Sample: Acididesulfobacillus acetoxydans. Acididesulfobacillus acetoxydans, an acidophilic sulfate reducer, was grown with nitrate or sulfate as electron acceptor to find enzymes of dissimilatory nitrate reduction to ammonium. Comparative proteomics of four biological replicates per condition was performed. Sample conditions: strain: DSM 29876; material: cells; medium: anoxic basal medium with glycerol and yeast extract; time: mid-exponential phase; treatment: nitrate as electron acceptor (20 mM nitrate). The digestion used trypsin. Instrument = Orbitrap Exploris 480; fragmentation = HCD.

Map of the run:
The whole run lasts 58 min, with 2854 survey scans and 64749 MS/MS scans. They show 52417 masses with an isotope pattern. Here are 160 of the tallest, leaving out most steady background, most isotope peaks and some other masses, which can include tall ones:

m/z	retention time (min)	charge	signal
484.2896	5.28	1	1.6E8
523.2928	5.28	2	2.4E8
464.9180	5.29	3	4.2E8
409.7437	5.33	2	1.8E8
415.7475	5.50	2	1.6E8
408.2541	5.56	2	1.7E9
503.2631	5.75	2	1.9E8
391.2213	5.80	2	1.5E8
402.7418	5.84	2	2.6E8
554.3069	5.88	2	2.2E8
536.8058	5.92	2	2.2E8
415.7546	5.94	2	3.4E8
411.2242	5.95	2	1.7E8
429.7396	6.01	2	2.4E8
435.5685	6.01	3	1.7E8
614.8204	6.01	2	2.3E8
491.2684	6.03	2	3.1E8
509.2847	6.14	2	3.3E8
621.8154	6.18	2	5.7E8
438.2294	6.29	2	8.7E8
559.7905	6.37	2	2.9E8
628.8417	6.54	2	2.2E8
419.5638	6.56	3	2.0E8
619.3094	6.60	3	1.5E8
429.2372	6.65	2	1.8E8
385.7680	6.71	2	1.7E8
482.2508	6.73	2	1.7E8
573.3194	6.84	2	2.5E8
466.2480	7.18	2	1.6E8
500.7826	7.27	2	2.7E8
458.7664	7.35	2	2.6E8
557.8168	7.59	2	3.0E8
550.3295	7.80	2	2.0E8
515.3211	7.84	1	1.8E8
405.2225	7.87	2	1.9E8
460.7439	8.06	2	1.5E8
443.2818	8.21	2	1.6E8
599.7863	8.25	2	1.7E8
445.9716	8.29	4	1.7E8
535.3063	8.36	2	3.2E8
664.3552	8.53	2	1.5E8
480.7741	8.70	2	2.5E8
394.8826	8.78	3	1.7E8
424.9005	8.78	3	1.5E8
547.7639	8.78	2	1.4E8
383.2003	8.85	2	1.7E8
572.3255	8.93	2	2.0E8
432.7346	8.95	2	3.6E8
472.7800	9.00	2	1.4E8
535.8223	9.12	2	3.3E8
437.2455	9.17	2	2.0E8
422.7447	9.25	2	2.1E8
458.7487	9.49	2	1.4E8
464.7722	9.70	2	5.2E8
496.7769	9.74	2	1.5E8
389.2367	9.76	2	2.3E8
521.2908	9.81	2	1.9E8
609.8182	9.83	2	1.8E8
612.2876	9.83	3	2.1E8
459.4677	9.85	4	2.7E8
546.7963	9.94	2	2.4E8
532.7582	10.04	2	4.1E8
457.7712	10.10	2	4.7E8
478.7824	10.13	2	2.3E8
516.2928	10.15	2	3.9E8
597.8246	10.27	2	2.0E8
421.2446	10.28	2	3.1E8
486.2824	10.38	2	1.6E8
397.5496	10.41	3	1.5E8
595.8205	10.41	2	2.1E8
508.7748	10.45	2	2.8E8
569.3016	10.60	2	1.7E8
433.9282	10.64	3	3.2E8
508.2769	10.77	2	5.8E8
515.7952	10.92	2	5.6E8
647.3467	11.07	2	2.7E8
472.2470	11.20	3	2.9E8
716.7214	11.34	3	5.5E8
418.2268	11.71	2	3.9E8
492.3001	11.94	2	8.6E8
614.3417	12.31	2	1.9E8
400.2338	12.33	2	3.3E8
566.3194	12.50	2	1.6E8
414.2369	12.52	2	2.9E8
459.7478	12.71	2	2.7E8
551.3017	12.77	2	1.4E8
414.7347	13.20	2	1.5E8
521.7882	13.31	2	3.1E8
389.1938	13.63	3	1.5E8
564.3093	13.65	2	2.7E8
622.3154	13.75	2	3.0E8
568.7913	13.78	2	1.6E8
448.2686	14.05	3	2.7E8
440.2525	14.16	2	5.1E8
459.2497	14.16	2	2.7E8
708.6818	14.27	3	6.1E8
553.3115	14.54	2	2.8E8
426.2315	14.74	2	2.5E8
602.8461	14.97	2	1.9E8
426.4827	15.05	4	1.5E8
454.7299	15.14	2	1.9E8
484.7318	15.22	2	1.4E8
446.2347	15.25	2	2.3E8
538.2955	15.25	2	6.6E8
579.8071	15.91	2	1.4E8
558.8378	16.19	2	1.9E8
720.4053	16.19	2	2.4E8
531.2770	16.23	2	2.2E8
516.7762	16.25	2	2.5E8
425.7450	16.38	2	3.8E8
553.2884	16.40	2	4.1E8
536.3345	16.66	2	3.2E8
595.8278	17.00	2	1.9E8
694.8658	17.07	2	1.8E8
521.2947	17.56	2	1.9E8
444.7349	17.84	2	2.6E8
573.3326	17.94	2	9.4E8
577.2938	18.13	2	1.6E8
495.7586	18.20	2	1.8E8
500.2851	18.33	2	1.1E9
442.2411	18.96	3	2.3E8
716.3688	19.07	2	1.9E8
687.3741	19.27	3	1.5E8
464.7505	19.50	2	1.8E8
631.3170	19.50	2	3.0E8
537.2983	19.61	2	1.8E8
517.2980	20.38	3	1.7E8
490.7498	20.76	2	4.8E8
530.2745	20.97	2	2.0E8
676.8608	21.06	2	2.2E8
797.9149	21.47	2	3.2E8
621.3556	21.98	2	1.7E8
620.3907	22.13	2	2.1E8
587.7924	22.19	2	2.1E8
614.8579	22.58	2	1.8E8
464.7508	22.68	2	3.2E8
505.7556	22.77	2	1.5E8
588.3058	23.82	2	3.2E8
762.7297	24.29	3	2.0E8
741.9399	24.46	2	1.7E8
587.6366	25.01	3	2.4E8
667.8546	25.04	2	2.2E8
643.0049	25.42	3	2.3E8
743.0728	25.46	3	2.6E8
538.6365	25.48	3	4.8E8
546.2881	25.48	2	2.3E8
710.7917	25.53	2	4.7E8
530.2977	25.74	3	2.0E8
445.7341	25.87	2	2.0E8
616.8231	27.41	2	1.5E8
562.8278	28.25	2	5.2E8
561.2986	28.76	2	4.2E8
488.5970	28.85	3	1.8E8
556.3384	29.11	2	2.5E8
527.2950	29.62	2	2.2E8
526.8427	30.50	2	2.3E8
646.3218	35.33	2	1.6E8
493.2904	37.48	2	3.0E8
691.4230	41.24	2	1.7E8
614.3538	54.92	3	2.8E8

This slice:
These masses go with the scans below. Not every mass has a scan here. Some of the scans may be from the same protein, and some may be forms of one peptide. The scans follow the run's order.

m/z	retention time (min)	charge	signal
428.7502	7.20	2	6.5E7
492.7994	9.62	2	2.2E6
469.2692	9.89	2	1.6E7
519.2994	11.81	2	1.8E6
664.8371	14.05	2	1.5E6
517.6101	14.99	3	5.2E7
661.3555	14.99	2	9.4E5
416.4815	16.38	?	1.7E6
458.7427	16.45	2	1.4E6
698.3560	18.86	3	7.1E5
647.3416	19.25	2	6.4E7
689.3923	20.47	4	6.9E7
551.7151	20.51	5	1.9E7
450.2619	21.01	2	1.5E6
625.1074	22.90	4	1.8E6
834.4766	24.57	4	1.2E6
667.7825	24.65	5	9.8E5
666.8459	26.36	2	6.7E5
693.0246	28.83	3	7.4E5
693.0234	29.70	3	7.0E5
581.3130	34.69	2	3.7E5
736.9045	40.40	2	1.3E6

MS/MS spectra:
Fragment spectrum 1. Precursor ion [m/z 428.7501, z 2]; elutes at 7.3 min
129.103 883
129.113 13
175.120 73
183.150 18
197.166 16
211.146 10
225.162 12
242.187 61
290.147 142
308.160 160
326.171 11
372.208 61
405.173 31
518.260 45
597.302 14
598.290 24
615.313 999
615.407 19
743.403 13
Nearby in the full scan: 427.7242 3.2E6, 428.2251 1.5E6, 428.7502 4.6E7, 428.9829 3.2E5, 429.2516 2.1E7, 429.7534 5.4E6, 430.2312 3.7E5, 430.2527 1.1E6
Peaks accounted for:
| m/z | ion |
|---|---|
| 615.313 | y5 |
| 308.160 | y5²⁺ |
| 290.147 | y2 |
| 175.120 | y1 |
| 372.208 | y6²⁺ |
| 242.187 | b2 |
| 518.260 | y4 |
| 405.173 | y3 |
| 598.290 | y5-NH3 |
| 183.150 | internal PL-CO |
| 597.302 | y5-H2O |
| 129.113 | immonium R |
| 743.403 | y6 |
| 225.162 | b2-NH3 |
| 326.171 | internal PLD |
| 211.146 | internal PL |
Match: IKPLDDR
ID confidence: 99%
Protein: Co-chaperonin GroES (groES, A0A8S0X5N0)

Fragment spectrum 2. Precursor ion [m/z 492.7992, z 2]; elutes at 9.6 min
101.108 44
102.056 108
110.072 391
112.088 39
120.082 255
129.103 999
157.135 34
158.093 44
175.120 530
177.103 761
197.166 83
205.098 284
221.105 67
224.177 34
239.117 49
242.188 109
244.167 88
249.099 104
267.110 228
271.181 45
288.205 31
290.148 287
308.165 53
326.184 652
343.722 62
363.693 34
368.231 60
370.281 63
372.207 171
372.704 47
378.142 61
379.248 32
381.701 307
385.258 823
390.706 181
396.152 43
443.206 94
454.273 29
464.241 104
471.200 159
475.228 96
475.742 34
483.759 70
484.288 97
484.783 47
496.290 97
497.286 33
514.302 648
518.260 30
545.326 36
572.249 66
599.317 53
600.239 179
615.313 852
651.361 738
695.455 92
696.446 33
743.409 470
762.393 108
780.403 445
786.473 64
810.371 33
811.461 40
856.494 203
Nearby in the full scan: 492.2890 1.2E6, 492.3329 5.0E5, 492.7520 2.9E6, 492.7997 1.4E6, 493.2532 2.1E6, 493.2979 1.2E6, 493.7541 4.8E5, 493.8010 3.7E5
Compared with scan 1, this peptide measures about 128.10 Da heavier. Shared peaks include scan 1's y1, y2, y4, y5, y6 and y6²⁺. Shifted by that mass: scan 1's b2 to 370.281 (b3 here).
Peaks accounted for:
| m/z | ion |
|---|---|
| 615.313 | y5 |
| 175.120 | y1 |
| 743.409 | y6 |
| 290.148 | y2 |
| 856.494 | y7 |
| 372.207 | y6²⁺ |
| 242.188 | b2 |
| 484.288 | p-NH3²⁺ |
| 695.455 | b6 |
| 370.281 | b3 |
| 101.108 | a1 |
| 158.093 | y1-NH3 |
| 112.088 | immonium R-NH3 |
| 224.177 | b2-H2O |
| 363.693 | y6-NH3²⁺ |
| 518.260 | y4 |
Match: KIKPLDDR
ID confidence: 99%
Protein: Co-chaperonin GroES (groES, A0A8S0X5N0)
Probably mixed in: GFEHEPLR, charge 2, m/z 492.75; its peaks: b2 205.098, y2 288.205, y3 385.258, b4 471.200, y4 514.302, y5 651.361, y6 780.403

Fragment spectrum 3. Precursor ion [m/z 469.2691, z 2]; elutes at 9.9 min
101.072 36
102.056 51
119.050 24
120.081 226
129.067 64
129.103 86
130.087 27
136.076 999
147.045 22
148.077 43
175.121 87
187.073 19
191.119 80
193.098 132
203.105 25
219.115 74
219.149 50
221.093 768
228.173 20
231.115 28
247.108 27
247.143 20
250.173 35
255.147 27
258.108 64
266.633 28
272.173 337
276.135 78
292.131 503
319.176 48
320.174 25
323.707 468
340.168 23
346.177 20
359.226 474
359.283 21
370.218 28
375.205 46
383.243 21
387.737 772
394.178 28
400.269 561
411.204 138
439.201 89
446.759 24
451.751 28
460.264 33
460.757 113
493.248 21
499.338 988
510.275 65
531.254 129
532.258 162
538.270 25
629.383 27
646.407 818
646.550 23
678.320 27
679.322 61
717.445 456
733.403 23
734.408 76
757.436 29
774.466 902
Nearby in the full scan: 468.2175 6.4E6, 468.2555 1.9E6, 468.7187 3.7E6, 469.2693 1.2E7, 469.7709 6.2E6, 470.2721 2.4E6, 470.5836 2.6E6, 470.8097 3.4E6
Peaks accounted for:
| m/z | ion |
|---|---|
| 136.076 | immonium Y |
| 499.338 | y4 |
| 774.466 | y7 |
| 646.407 | y5 |
| 387.737 | y7²⁺ |
| 221.093 | b2 |
| 400.269 | y3 |
| 292.131 | b3 |
| 359.226 | y6²⁺ |
| 323.707 | y5²⁺ |
| 717.445 | y6 |
| 272.173 | y2 |
| 120.081 | immonium F |
| 411.204 | a4 |
| 193.098 | a2 |
| 460.757 | p-NH3²⁺ |
| 439.201 | b4 |
| 175.121 | y1 |
| 191.119 | internal AF-CO |
| 276.135 | internal GAF |
| 219.115 | internal AF |
| 510.275 | a5 |
| 375.205 | internal GAFV |
| 250.173 | y4²⁺ |
| 460.264 | p-H2O²⁺ |
| 757.436 | y7-NH3 |
| 629.383 | y5-NH3 |
| 255.147 | y2-NH3 |
| 538.270 | b5 |
| 383.243 | y3-NH3 |
| 228.173 | internal VK |
Match: YGAFVKPR
ID confidence: 99%
Protein: Exonuclease (DEACI_1594, A0A8S0W895)
Probably mixed in: AGEFPDGSR, charge 2, m/z 468.22; its peaks: b2 129.067, b3 258.108, y3 319.176, y5 531.254, y6 678.320

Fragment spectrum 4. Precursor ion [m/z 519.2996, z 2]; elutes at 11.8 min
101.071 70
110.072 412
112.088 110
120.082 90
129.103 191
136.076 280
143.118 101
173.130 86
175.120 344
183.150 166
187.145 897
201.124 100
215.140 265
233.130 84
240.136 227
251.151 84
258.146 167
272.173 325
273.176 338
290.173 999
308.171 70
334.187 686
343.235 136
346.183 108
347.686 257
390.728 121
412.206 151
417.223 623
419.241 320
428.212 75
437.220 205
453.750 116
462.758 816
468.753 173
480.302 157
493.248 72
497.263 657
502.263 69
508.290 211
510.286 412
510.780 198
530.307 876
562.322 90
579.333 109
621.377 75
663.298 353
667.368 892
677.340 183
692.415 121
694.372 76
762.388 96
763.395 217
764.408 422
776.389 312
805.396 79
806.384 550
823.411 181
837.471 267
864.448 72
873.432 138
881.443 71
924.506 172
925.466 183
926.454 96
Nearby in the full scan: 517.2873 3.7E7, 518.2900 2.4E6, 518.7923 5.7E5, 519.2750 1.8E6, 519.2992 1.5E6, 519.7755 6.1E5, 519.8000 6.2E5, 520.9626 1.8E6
Peaks accounted for:
| m/z | ion |
|---|---|
| 667.368 | y6 |
| 530.307 | y5 |
| 462.758 | y9²⁺ |
| 334.187 | y6²⁺ |
| 417.223 | y4 |
| 110.072 | immonium H |
| 175.120 | y1 |
| 419.241 | y8²⁺ |
| 837.471 | y8 |
| 240.136 | b3-H2O |
| 508.290 | b5 |
| 924.506 | y9 |
| 258.146 | b3 |
| 390.728 | y7²⁺ |
| 692.415 | b7 |
| 453.750 | y9-H2O²⁺ |
| 112.088 | immonium R-NH3 |
| 346.183 | y3 |
| 201.124 | b2 |
| 173.130 | a2 |
| 251.151 | internal LH |
| 621.377 | b6 |
| 308.171 | internal GLH |
Match: LSGLHLANGR
ID confidence: 99%
Protein: FAD dependent oxidoreductase (DEACI_1004, A0A8S0WWK6)

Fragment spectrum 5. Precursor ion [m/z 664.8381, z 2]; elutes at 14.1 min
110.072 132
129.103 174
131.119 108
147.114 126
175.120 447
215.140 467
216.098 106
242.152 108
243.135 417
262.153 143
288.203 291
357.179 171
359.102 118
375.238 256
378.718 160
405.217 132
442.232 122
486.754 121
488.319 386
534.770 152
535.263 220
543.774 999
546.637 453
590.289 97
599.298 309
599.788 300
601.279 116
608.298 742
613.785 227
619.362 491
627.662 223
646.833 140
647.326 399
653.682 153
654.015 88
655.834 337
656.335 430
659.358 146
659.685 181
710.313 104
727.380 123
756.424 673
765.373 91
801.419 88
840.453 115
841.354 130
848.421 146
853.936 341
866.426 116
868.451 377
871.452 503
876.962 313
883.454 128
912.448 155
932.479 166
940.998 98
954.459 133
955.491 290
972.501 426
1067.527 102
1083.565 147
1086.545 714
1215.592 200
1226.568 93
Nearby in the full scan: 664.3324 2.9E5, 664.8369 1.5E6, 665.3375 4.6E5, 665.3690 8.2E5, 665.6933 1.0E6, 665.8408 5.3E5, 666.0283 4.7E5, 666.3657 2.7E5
Peaks accounted for:
| m/z | ion |
|---|---|
| 543.774 | y9²⁺ |
| 608.298 | y10²⁺ |
| 1086.545 | y9 |
| 756.424 | y6 |
| 871.452 | y7 |
| 619.362 | y5 |
| 215.140 | a2 |
| 175.120 | y1 |
| 656.335 | p-H2O²⁺+i |
| 972.501 | y8 |
| 243.135 | b2 |
| 488.319 | y4 |
| 655.834 | p-H2O²⁺ |
| 599.298 | y10-H2O²⁺ |
| 599.788 | y10-NH3²⁺ |
| 375.238 | y3 |
| 535.263 | y9-NH3²⁺ |
| 1215.592 | y10 |
| 357.179 | b3 |
| 378.718 | y6²⁺ |
| 534.770 | y9-H2O²⁺ |
| 262.153 | y2 |
| 110.072 | immonium H |
| 841.354 | b7 |
| 486.754 | y8²⁺ |
| 216.098 | internal NT |
| 710.313 | b6 |
| 1067.527 | b9 |
Match: IENTDHMILSR
ID confidence: 99%
Protein: Co-chaperonin GroES (groES, A0A8S0X5N0)

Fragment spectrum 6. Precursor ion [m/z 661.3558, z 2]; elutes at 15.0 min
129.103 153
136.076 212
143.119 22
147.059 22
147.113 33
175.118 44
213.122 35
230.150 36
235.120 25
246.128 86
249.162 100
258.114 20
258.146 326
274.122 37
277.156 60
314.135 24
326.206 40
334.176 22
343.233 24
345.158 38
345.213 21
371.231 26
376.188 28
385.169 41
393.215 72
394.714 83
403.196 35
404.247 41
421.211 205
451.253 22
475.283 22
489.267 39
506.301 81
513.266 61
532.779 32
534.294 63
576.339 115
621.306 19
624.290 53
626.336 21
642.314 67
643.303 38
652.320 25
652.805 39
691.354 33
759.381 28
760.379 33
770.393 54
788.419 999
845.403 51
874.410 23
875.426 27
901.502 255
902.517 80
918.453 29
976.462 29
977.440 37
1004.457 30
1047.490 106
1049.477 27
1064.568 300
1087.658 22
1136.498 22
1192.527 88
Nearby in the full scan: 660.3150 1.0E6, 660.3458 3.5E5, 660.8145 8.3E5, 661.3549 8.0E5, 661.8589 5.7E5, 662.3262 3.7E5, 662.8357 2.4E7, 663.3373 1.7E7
Peaks accounted for:
| m/z | ion |
|---|---|
| 788.419 | y7 |
| 258.146 | b3 |
| 1064.568 | y9 |
| 901.502 | y8 |
| 136.076 | immonium Y |
| 421.211 | b4 |
| 129.103 | y1-H2O |
| 576.339 | y5 |
| 249.162 | internal IY-CO |
| 394.714 | y7²⁺ |
| 506.301 | a5 |
| 393.215 | a4 |
| 642.314 | internal PDTAKE |
| 534.294 | b5 |
| 513.266 | internal PDTAK |
| 277.156 | internal IY |
| 770.393 | y7-H2O |
| 404.247 | y3 |
| 230.150 | a3 |
| 403.196 | b4-H2O |
| 691.354 | y6 |
| 147.113 | y1 |
| 532.779 | y9²⁺ |
| 918.453 | b9 |
| 314.135 | internal PDT |
| 475.283 | y4 |
| 334.176 | internal GIY |
| 451.253 | y8²⁺ |
Match: SGIYLPDTAKEK
ID confidence: 99%
Protein: Co-chaperonin GroES (groES, A0A8S0X5N0)

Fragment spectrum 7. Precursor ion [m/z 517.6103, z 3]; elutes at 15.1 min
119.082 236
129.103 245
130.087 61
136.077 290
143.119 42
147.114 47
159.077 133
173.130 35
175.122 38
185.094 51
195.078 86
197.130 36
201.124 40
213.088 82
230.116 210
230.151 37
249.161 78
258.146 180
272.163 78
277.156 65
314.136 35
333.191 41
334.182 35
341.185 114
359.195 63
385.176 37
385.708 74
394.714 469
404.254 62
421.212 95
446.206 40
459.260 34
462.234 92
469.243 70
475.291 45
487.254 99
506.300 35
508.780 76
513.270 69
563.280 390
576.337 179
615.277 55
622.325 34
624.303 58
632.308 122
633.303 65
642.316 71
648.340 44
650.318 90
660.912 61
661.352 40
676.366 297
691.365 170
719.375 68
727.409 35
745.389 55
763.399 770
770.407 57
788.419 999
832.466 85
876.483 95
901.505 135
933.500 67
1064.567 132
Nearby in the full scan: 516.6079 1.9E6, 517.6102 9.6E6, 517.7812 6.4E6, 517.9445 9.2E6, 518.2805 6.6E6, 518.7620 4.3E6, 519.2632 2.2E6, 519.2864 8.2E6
Against scan 6, this peptide measures about 229.11 Da heavier. The two peak together, so the shorter may have broken off the longer in the ion source. Recurring here: that scan's y3, y4, y5, y6, y7, y7²⁺, y8 and y9. Moved by the same mass: that scan's b3 to 487.254 (b5 here), b4 to 650.318 (b6 here), b5 to 763.399 (b7 here).
Peaks accounted for:
| m/z | ion |
|---|---|
| 788.419 | y7 |
| 763.399 | b7 |
| 394.714 | y7²⁺ |
| 136.077 | immonium Y |
| 129.103 | y1-H2O |
| 230.116 | b2 |
| 258.146 | y2-H2O |
| 576.337 | y5 |
| 691.365 | y6 |
| 901.505 | y8 |
| 1064.567 | y9 |
| 632.308 | b6-H2O |
| 487.254 | b5 |
| 421.212 | internal SGIY |
| 650.318 | b6 |
| 213.088 | b2-NH3 |
| 249.161 | internal IY-CO |
| 385.708 | y7-H2O²⁺ |
| 642.316 | internal PDTAKE |
| 469.243 | b5-H2O |
| 513.270 | internal PDTAK |
| 277.156 | internal IY |
| 404.254 | y3 |
| 130.087 | y1-NH3 |
| 770.407 | y7-H2O |
| 745.389 | b7-H2O |
| 147.114 | y1 |
| 475.291 | y4 |
| 661.352 | y12²⁺ |
| 385.176 | internal PDTA |
| 314.136 | internal PDT |
| 459.260 | a5 |
| 622.325 | a6 |
Match: TQSGIYLPDTAKEK
ID confidence: 99%
Protein: Co-chaperonin GroES (groES, A0A8S0X5N0)
Probably mixed in: TGLSLTESAR, charge 2, m/z 517.78; its peaks: b2 159.077, y1 175.122, b3 272.163, y3 333.191, b4 359.195, y4 462.234, y5 563.280, y6 676.366, y8 876.483, y9 933.500

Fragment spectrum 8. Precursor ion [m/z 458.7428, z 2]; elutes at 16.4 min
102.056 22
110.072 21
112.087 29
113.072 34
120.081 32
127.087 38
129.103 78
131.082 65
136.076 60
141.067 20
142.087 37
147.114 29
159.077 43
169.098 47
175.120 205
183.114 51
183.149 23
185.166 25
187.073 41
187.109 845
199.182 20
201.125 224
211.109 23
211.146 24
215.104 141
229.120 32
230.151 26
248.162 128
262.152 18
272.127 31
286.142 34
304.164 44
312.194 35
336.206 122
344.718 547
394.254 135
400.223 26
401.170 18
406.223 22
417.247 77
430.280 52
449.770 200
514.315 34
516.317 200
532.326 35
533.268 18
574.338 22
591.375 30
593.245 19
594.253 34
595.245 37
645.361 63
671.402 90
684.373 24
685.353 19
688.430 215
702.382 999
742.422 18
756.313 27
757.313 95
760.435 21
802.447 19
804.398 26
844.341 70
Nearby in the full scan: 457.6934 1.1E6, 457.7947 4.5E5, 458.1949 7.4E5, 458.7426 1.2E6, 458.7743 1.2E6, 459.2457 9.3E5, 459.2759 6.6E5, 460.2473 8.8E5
Peaks accounted for:
| m/z | ion |
|---|---|
| 702.382 | y6 |
| 187.109 | a2 |
| 201.125 | internal EV-CO |
| 175.120 | y1 |
| 516.317 | y4 |
| 215.104 | b2 |
| 417.247 | y3 |
| 645.361 | y5 |
| 304.164 | y2 |
| 159.077 | internal GE-CO |
| 187.073 | internal GE |
| 286.142 | internal VGE |
| 229.120 | internal EV |
| 272.127 | b3 |
| 112.087 | immonium R-NH3 |
| 400.223 | y3-NH3 |
| 684.373 | y6-H2O |
| 211.109 | internal EV-H2O |
| 102.056 | immonium E |
| 685.353 | y6-NH3 |
| 401.170 | b4 |
Match: DVGEVLER
ID confidence: 99%
Protein: FAD dependent oxidoreductase (DEACI_1004, A0A8S0WWK6)

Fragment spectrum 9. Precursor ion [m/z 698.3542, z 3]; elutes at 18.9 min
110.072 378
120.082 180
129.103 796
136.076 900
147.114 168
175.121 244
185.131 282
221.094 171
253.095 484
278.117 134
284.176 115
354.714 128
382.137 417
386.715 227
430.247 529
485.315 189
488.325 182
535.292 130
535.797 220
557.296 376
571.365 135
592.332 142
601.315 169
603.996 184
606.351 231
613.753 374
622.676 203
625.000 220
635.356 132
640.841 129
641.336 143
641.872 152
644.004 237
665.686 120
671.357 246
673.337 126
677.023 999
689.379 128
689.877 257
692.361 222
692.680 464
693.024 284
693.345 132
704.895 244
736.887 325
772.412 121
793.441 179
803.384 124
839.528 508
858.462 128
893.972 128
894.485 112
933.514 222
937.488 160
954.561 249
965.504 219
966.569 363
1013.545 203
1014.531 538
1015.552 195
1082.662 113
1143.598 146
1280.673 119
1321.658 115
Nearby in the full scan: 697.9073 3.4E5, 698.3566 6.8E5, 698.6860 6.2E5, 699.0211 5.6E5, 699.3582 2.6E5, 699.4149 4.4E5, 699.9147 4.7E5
Peaks accounted for:
| m/z | ion |
|---|---|
| 677.023 | p-CH4SO³⁺ |
| 136.076 | immonium Y |
| 692.680 | p-NH3³⁺ |
| 110.072 | immonium H |
| 736.887 | y12²⁺ |
| 704.895 | y12-CH4SO²⁺ |
| 175.121 | y1 |
| 644.004 | y17³⁺ |
| 386.715 | y6²⁺ |
| 692.361 | p-H2O³⁺ |
| 625.000 | y16³⁺ |
| 965.504 | y17²⁺ |
| 488.325 | y4 |
| 793.441 | y13²⁺ |
| 221.094 | b2 |
| 571.365 | y5-CH4SO |
| 278.117 | b3 |
| 635.356 | y5 |
| 354.714 | y6-CH4SO²⁺ |
| 803.384 | b14²⁺ |
| 772.412 | y6 |
| 1280.673 | y11-CH4SO |
| 1321.658 | b12 |
Match: YGGTEIKIENTDHM(ox)ILSR
ID confidence: 90%
Protein: Co-chaperonin GroES (groES, A0A8S0X5N0)

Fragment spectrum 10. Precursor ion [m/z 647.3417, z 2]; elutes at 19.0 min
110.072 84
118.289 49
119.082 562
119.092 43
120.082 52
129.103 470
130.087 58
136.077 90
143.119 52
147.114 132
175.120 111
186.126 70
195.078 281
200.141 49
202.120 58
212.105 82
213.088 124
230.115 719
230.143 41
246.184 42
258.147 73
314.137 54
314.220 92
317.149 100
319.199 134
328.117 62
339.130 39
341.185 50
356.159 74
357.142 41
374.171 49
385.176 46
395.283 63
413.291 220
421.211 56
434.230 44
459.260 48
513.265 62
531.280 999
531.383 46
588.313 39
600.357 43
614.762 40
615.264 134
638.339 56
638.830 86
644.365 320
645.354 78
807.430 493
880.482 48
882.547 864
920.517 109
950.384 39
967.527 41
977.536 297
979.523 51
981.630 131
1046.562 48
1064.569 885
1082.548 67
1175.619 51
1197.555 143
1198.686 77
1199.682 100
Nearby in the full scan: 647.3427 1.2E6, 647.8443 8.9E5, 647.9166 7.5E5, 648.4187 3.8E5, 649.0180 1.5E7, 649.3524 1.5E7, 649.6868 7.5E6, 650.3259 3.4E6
Against scan 7, the neutral mass is about 257.14 Da lighter. Shared peaks include scan 7's b2 and y1. Moved by the same mass: that scan's y5 to 319.199 (y3 here), y6 to 434.230 (y4 here), y7 to 531.280 (y5 here), y8 to 644.365 (y6 here), y9 to 807.430 (y7 here).
Peaks accounted for:
| m/z | ion |
|---|---|
| 531.280 | y5 |
| 1064.569 | y10 |
| 230.115 | b2 |
| 807.430 | y7 |
| 129.103 | y1-H2O |
| 644.365 | y6 |
| 977.536 | y9 |
| 319.199 | y3 |
| 147.114 | y1 |
| 213.088 | b2-NH3 |
| 920.517 | y8 |
| 317.149 | b3 |
| 136.077 | immonium Y |
| 638.830 | p-NH3²⁺ |
| 212.105 | b2-H2O |
| 356.159 | b4-H2O |
| 258.147 | internal SGI |
| 513.265 | y5-H2O |
| 130.087 | y1-NH3 |
| 202.120 | a2 |
| 421.211 | internal SGIY |
| 638.339 | p-H2O²⁺ |
| 314.137 | internal PDT |
| 200.141 | y2-H2O |
| 374.171 | b4 |
| 1046.562 | y10-H2O |
| 385.176 | internal PDTA |
| 434.230 | y4 |
| 357.142 | b4-NH3 |
Match: TQSGIYLPDTAK
ID confidence: 99%
Protein: Co-chaperonin GroES (groES, A0A8S0X5N0)

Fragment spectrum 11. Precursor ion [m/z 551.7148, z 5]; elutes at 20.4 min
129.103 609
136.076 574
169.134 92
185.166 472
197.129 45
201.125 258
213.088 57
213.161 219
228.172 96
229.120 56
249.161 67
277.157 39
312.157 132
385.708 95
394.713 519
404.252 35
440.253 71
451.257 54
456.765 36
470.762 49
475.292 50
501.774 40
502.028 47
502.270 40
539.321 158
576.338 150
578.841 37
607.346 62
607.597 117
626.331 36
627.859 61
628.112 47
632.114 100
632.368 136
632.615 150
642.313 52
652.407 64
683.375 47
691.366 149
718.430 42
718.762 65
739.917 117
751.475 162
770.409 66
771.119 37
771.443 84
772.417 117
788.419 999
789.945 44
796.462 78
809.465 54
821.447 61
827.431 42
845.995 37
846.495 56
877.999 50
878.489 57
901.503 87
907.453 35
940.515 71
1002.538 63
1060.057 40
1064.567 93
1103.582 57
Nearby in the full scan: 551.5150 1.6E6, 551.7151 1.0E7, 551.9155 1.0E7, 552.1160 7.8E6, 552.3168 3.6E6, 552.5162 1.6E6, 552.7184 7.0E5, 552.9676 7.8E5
Relative to scan 7, this peptide measures about 1203.73 Da heavier. The peaks in common include that scan's y3, y4, y5, y6, y7, y7²⁺, y8 and y9.
Peaks accounted for:
| m/z | ion |
|---|---|
| 788.419 | y7 |
| 129.103 | y1-H2O |
| 136.076 | immonium Y |
| 394.713 | y7²⁺ |
| 185.166 | a2 |
| 201.125 | internal VE-CO |
| 213.161 | b2 |
| 751.475 | b7 |
| 576.338 | y5 |
| 691.366 | y6 |
| 312.157 | internal PVD |
| 772.417 | y21³⁺ |
| 228.172 | internal VK |
| 385.708 | y7-H2O²⁺ |
| 1064.567 | y9 |
| 169.134 | internal PV-CO |
| 901.503 | y8 |
| 440.253 | internal KPVD |
| 249.161 | internal IY-CO |
| 770.409 | y7-H2O |
| 1002.538 | y18²⁺ |
| 213.088 | internal DP |
| 229.120 | internal VE |
| 846.495 | b16²⁺+i |
| 451.257 | y8²⁺ |
| 642.313 | internal PDTAKE |
| 475.292 | y4 |
| 683.375 | internal PVEKTQ |
| 197.129 | internal PV |
| 1060.057 | y19²⁺ |
| 277.157 | internal IY |
| 845.995 | b16²⁺ |
| 404.252 | y3 |
Match: VLVKPVDPVEKTQSGIYLPDTAKEK
ID confidence: 90%
Protein: Co-chaperonin GroES (groES, A0A8S0X5N0)

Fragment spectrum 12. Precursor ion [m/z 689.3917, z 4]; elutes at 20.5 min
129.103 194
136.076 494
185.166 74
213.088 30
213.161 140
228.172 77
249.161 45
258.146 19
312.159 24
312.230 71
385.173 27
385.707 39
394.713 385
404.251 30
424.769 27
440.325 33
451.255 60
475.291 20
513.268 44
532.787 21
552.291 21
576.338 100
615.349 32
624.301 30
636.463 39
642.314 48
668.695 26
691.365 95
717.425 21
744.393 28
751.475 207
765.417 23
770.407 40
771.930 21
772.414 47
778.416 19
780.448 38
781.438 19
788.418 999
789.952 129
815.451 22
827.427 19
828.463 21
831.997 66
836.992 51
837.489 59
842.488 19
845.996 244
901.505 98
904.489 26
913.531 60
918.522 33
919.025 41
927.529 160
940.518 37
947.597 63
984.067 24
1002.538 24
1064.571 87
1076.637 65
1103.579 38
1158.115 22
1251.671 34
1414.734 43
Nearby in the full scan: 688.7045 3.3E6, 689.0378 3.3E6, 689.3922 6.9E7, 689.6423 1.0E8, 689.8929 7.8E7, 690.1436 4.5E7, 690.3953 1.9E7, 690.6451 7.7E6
Same neutral mass as scan 11, in a different charge state and at about the same time. Shared peaks include scan 11's y6, y7, y7²⁺, y8, y8²⁺, y9, y18²⁺ and y21³⁺.
Peaks accounted for:
| m/z | ion |
|---|---|
| 788.418 | y7 |
| 136.076 | immonium Y |
| 394.713 | y7²⁺ |
| 845.996 | b16²⁺ |
| 751.475 | b7 |
| 129.103 | y1-H2O |
| 927.529 | b17²⁺ |
| 213.161 | b2 |
| 576.338 | y5 |
| 901.505 | y8 |
| 691.365 | y6 |
| 1064.571 | y9 |
| 228.172 | internal VK |
| 185.166 | a2 |
| 312.230 | b3 |
| 1076.637 | b10 |
| 947.597 | b9 |
| 451.255 | y8²⁺ |
| 837.489 | b16-NH3²⁺ |
| 836.992 | b16-H2O²⁺ |
| 642.314 | internal PDTAKE |
| 772.414 | y21³⁺ |
| 513.268 | internal PDTAK |
| 919.025 | b17-H2O²⁺+i |
| 770.407 | y7-H2O |
| 385.707 | y7-H2O²⁺ |
| 780.448 | b15-H2O²⁺ |
| 440.325 | b4 |
| 918.522 | b17-H2O²⁺ |
| 213.088 | internal DP |
| 404.251 | y3 |
| 424.769 | b8²⁺ |
| 385.173 | internal PDTA |
| 668.695 | y18³⁺ |
| 1002.538 | y18²⁺ |
| 312.159 | internal PVD |
| 984.067 | b18²⁺ |
| 1158.115 | y21²⁺ |
| 717.425 | b13²⁺ |
| 532.787 | y9²⁺ |
| 475.291 | y4 |
| 258.146 | y2-H2O |
Match: VLVKPVDPVEKTQSGIYLPDTAKEK
ID confidence: 99%
Protein: Co-chaperonin GroES (groES, A0A8S0X5N0)

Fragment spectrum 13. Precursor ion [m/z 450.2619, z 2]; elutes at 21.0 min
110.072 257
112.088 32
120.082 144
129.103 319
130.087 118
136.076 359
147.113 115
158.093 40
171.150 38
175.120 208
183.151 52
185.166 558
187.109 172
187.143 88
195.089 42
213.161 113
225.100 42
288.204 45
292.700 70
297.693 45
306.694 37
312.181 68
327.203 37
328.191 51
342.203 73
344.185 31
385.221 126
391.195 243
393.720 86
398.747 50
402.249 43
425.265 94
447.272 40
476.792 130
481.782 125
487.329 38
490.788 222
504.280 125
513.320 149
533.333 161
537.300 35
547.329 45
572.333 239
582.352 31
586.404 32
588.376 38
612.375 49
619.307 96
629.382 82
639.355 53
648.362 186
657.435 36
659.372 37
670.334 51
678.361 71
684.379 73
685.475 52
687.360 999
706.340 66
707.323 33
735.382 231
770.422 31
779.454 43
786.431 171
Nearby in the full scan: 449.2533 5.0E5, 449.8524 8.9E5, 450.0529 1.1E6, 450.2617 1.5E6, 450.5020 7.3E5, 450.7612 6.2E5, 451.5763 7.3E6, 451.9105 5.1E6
Peaks accounted for:
| m/z | ion |
|---|---|
| 687.360 | y5 |
| 185.166 | a2 |
| 110.072 | immonium H |
| 572.333 | y4 |
| 175.120 | y1 |
| 786.431 | y6 |
| 120.082 | immonium F |
| 213.161 | b2 |
| 425.265 | y3 |
| 393.720 | y6²⁺ |
| 312.181 | y2 |
| 328.191 | b3 |
| 670.334 | y5-NH3 |
| 158.093 | y1-NH3 |
| 112.088 | immonium R-NH3 |
| 344.185 | y5²⁺ |
Match: LVDFLHR
ID confidence: 99%
Protein: FAD dependent oxidoreductase (DEACI_1004, A0A8S0WWK6)
Probably mixed in: RIDKVVLSHGHYDHTGGLLK, charge 5, m/z 449.85; its peaks: y1 147.113, b3 385.221, y5 487.329, b4 513.320, y6 588.376

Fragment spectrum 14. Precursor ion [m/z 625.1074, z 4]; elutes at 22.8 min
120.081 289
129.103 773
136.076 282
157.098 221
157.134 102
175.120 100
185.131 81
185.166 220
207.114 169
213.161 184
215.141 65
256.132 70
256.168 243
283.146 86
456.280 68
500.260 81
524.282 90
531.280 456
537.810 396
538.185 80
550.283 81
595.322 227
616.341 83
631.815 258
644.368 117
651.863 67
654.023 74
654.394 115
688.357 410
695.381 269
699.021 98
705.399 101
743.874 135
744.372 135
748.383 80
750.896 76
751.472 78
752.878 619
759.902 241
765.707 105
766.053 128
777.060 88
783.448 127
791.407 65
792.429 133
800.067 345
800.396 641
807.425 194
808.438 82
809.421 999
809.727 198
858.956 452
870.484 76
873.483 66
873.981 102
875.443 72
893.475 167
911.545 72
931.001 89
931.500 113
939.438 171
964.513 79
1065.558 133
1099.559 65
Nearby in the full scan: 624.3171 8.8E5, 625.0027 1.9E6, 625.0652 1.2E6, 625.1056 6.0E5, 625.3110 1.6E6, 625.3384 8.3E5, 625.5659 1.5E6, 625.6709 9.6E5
Compared with scan 11, this peptide measures about 257.14 Da lighter. Shared peaks include scan 11's b2 and b7. Moved by the same mass, divided by the ion's charge: that scan's y7 to 531.280 (y5 here), y8 to 644.368 (y6 here), y9 to 807.425 (y7 here), y18²⁺ to 873.981 (y16²⁺ here), y19²⁺ to 931.500 (y17²⁺ here).
Peaks accounted for:
| m/z | ion |
|---|---|
| 129.103 | y1-H2O |
| 531.280 | y5 |
| 136.076 | immonium Y |
| 185.166 | a2 |
| 807.425 | y7 |
| 213.161 | b2 |
| 644.368 | y6 |
| 931.500 | y17²⁺ |
| 873.981 | y16²⁺ |
| 524.282 | y10-NH3²⁺ |
| 751.472 | b7 |
Match: VLVKPVDPVEKTQSGIYLPDTAK
ID confidence: 60%
Protein: Co-chaperonin GroES (groES, A0A8S0X5N0), if the peptide is right
Probably mixed in: GVVLELYNDKELSHTR, charge 3, m/z 625.00; its peaks: b2 157.098, y1 175.120, b3 256.168, y4 500.260, y7 870.484, y9 1099.559

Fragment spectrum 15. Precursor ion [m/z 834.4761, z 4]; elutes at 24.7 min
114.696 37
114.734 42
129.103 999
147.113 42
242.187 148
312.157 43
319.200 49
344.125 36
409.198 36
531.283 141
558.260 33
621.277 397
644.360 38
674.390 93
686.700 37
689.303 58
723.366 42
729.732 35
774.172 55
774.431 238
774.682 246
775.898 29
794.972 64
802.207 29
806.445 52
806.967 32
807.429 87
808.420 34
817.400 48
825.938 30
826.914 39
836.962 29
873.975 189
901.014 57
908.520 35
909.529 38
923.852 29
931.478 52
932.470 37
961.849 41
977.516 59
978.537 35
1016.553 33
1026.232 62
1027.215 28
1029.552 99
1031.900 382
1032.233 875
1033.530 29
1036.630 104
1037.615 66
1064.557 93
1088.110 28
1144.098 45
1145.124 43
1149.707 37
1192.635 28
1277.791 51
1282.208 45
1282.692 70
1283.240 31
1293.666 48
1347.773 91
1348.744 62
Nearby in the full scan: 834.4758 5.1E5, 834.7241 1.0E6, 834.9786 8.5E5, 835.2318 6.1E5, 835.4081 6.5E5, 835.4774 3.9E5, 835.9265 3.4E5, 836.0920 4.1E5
Against scan 10, this peptide measures about 2041.21 Da heavier. Shared peaks include that scan's y1, y3, y5, y6, y7, y9 and y10.
Peaks accounted for:
| m/z | ion |
|---|---|
| 129.103 | y1-H2O |
| 1032.233 | y28³⁺+i |
| 1031.900 | y28³⁺ |
| 873.975 | y16²⁺ |
| 242.187 | b2 |
| 531.283 | y5 |
| 1029.552 | y19²⁺ |
| 1064.557 | y10 |
| 807.429 | y7 |
| 794.972 | b14²⁺ |
| 977.516 | y9 |
| 774.172 | y28⁴⁺ |
| 931.478 | y17²⁺ |
| 1277.791 | b11 |
| 319.200 | y3 |
| 1293.666 | y12 |
| 312.157 | internal PVD |
| 147.113 | y1 |
| 961.849 | y26³⁺ |
| 644.360 | y6 |
| 1149.707 | b10 |
| 686.700 | y19³⁺ |
| 775.898 | y14²⁺ |
| 1192.635 | y11 |
Match: IKPLDDRVLVKPVDPVEKTQSGIYLPDTAK
ID confidence: 99%
Protein: Co-chaperonin GroES (groES, A0A8S0X5N0)

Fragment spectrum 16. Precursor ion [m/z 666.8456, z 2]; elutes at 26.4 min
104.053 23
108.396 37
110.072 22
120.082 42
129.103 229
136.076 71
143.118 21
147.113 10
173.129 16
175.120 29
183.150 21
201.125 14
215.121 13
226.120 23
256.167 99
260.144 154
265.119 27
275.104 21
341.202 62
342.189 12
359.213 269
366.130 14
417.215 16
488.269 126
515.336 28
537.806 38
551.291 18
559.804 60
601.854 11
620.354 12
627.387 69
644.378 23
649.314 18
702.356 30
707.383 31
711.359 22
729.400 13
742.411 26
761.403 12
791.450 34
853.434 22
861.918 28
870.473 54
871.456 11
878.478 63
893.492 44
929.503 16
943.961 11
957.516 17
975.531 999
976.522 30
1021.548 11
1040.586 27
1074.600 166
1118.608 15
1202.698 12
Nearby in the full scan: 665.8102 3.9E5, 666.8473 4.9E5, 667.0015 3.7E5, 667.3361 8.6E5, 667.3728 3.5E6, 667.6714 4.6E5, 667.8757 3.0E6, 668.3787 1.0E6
Peaks accounted for:
| m/z | ion |
|---|---|
| 136.076 | immonium Y |
| 627.387 | y5 |
| 870.473 | y7 |
| 175.120 | y1 |
| 1040.586 | y9 |
| 265.119 | a2 |
| 742.411 | y6 |
| 853.434 | y7-NH3 |
| 275.104 | b2-H2O |
Match: EYGIQDPILER
ID confidence: 90%
Protein: Chromate resistance exported protein (DEACI_0945, A0A8S0XDD4)
Probably mixed in: MKVPSFELQVR, charge 2, m/z 667.37; its peaks: b2 260.144, b3 359.213, y4 515.336, y5 644.378, y6 791.450, y7 878.478, y8 975.531, y9 1074.600, y10 1202.698

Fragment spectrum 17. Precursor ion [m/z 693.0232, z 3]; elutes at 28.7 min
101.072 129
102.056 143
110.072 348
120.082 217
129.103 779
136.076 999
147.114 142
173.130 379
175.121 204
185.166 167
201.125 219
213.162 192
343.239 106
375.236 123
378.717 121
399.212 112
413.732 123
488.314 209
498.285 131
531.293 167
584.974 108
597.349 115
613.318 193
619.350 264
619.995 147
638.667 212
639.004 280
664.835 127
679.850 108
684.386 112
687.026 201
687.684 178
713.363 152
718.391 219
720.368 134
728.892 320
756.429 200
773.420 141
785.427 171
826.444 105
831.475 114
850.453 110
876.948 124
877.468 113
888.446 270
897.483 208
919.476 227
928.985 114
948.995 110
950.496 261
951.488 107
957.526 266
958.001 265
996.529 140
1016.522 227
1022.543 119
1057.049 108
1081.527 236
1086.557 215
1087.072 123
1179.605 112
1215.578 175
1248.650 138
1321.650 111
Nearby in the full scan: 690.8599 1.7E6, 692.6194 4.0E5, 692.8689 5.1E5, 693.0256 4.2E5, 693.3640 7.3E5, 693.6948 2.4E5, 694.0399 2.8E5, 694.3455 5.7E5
Against scan 9, this peptide measures about 15.99 Da lighter. The peaks in common include scan 9's b12, y1 and y4. Moved by the same mass, divided by the ion's charge: scan 9's y5 to 619.350, y6 to 756.429, y6²⁺ to 378.717, y12²⁺ to 728.892, y13²⁺ to 785.427.
Peaks accounted for:
| m/z | ion |
|---|---|
| 136.076 | immonium Y |
| 110.072 | immonium H |
| 728.892 | y12²⁺ |
| 639.004 | y17³⁺+i |
| 619.350 | y5 |
| 1086.557 | y9 |
| 638.667 | y17³⁺ |
| 488.314 | y4 |
| 175.121 | y1 |
| 687.026 | p-H2O³⁺ |
| 756.429 | y6 |
| 1215.578 | y10 |
| 785.427 | y13²⁺ |
| 102.056 | immonium E |
| 720.368 | y12-NH3²⁺ |
| 664.835 | y11²⁺ |
| 375.236 | y3 |
| 378.717 | y6²⁺ |
| 928.985 | y16²⁺ |
| 1321.650 | b12 |
| 948.995 | y17-NH3²⁺ |
Match: YGGTEIKIENTDHMILSR
ID confidence: 99%
Protein: Co-chaperonin GroES (groES, A0A8S0X5N0)

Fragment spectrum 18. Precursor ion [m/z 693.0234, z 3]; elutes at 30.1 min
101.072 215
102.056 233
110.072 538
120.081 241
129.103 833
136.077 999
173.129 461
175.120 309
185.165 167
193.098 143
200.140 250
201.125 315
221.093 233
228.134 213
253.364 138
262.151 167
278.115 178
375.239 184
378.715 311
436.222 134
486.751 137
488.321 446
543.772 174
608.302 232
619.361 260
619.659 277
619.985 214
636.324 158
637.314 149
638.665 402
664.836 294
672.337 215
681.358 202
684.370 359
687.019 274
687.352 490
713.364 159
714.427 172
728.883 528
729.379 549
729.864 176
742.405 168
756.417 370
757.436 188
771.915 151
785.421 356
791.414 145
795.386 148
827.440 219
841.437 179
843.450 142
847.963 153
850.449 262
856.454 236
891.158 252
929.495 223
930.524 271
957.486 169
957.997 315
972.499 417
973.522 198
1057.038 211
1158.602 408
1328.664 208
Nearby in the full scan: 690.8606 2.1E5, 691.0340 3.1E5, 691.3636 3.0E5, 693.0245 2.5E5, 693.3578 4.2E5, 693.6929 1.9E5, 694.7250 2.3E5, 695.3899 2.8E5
Same precursor as scan 17. Recurring here: that scan's y4, y5, y6, y6²⁺, y11²⁺, y12²⁺, y13²⁺ and y17³⁺.
Peaks accounted for:
| m/z | ion |
|---|---|
| 136.077 | immonium Y |
| 729.379 | y12²⁺+i |
| 110.072 | immonium H |
| 728.883 | y12²⁺ |
| 687.352 | p-NH3³⁺ |
| 173.129 | internal LS-CO |
| 488.321 | y4 |
| 972.499 | y8 |
| 638.665 | y17³⁺ |
| 756.417 | y6 |
| 785.421 | y13²⁺ |
| 201.125 | internal LS |
| 378.715 | y6²⁺ |
| 175.120 | y1 |
| 664.836 | y11²⁺ |
| 619.659 | y16³⁺ |
| 687.019 | p-H2O³⁺ |
| 619.361 | y5 |
| 102.056 | immonium E |
| 221.093 | b2 |
| 608.302 | y10²⁺ |
| 1328.664 | y11 |
| 375.239 | y3 |
| 841.437 | y14-NH3²⁺ |
| 278.115 | b3 |
| 543.772 | y9²⁺ |
| 957.486 | y17²⁺ |
| 262.151 | y2 |
| 193.098 | a2 |
| 486.751 | y8²⁺ |
| 436.222 | y7²⁺ |
Match: YGGTEIKIENTDHMILSR
ID confidence: 99%
Protein: Co-chaperonin GroES (groES, A0A8S0X5N0)

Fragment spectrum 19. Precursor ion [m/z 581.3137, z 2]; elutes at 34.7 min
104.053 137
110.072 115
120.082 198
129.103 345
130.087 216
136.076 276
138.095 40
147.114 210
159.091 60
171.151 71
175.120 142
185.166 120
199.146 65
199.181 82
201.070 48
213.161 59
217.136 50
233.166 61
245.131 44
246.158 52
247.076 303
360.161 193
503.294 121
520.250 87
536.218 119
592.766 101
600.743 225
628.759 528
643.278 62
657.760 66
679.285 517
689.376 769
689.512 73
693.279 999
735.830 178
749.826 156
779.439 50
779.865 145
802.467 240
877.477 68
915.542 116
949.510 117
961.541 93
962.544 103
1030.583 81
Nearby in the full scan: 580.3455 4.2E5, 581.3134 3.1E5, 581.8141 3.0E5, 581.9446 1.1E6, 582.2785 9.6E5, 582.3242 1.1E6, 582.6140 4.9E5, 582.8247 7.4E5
Peaks accounted for:
| m/z | ion |
|---|---|
| 689.376 | y5 |
| 247.076 | b2 |
| 802.467 | y6 |
| 360.161 | b3 |
| 175.120 | y1 |
| 104.053 | immonium M |
| 503.294 | y4 |
| 915.542 | y7 |
| 1030.583 | y8 |
| 159.091 | immonium W |
Match: MDLIWTNLR
ID confidence: 99%
Protein: FAD dependent oxidoreductase (DEACI_1004, A0A8S0WWK6)

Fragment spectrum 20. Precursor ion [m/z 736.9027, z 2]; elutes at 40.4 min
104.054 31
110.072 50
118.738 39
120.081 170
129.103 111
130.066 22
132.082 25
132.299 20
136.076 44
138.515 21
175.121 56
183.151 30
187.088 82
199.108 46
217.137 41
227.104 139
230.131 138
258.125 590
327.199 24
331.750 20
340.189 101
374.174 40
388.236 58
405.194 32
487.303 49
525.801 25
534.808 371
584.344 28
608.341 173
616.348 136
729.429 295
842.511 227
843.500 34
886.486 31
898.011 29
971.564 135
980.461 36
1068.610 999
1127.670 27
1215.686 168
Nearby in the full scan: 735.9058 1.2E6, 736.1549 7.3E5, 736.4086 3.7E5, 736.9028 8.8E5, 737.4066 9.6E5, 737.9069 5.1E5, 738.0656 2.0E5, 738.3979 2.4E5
Peaks accounted for:
| m/z | ion |
|---|---|
| 1068.610 | y10 |
| 258.125 | b2 |
| 534.808 | y10²⁺ |
| 729.429 | y7 |
| 842.511 | y8 |
| 608.341 | y11²⁺ |
| 120.081 | immonium F |
| 1215.686 | y11 |
| 227.104 | internal PE |
| 230.131 | a2 |
| 616.348 | y6 |
| 971.564 | y9 |
| 340.189 | internal PEI |
| 388.236 | y4 |
| 175.121 | y1 |
| 487.303 | y5 |
| 199.108 | internal PE-CO |
| 374.174 | internal FPE |
| 405.194 | b3 |
| 525.801 | y10-H2O²⁺ |
Match: AWFPEIIEVGGVR
ID confidence: 99%
Protein: Exonuclease (DEACI_1594, A0A8S0W895)

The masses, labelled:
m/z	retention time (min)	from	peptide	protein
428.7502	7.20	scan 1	IKPLDDR	groES
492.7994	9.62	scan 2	KIKPLDDR	groES
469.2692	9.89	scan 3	YGAFVKPR	Exonuclease (A0A8S0W895)
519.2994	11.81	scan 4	LSGLHLANGR	FAD dependent oxidoreductase (A0A8S0WWK6)
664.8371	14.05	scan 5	IENTDHMILSR	groES
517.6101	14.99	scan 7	TQSGIYLPDTAKEK	groES
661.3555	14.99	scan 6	SGIYLPDTAKEK	groES
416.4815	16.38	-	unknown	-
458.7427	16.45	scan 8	DVGEVLER	FAD dependent oxidoreductase (A0A8S0WWK6)
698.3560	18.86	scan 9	YGGTEIKIENTDHM(ox)ILSR	groES
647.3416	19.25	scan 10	TQSGIYLPDTAK	groES
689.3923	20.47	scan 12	VLVKPVDPVEKTQSGIYLPDTAKEK	groES
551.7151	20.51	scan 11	VLVKPVDPVEKTQSGIYLPDTAKEK	groES
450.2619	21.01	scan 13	LVDFLHR	FAD dependent oxidoreductase (A0A8S0WWK6)
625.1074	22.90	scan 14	VLVKPVDPVEKTQSGIYLPDTAK (uncertain)	groES, if the peptide is right
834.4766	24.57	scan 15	IKPLDDRVLVKPVDPVEKTQSGIYLPDTAK	groES
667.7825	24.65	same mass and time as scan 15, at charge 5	IKPLDDRVLVKPVDPVEKTQSGIYLPDTAK	groES
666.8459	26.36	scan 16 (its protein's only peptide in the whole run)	EYGIQDPILER	Chromate resistance exported protein (A0A8S0XDD4) (rests on one peptide)
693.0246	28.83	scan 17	YGGTEIKIENTDHMILSR	groES
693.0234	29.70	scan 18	YGGTEIKIENTDHMILSR	groES
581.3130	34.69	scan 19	MDLIWTNLR	FAD dependent oxidoreductase (A0A8S0WWK6)
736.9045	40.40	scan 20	AWFPEIIEVGGVR	Exonuclease (A0A8S0W895)

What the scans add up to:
- Scans 1, 2, 5, 6, 7, 9, 10, 11, 12, 15, 17 and 18: 9 peptides of Co-chaperonin GroES (groES, A0A8S0X5N0). These scans cover residues 2-34 and 64-81 of its 90 residues. Scan 14 may belong here too.
- Scans 3 and 20: 2 peptides of Exonuclease (DEACI_1594, A0A8S0W895). These scans cover residues 16-28 and 40-47 of its 198 residues.
- Scans 4, 8, 13 and 19: 4 peptides of FAD dependent oxidoreductase (DEACI_1004, A0A8S0WWK6). These scans cover residues 1-9, 232-241, 412-418 and 446-453 of its 533 residues.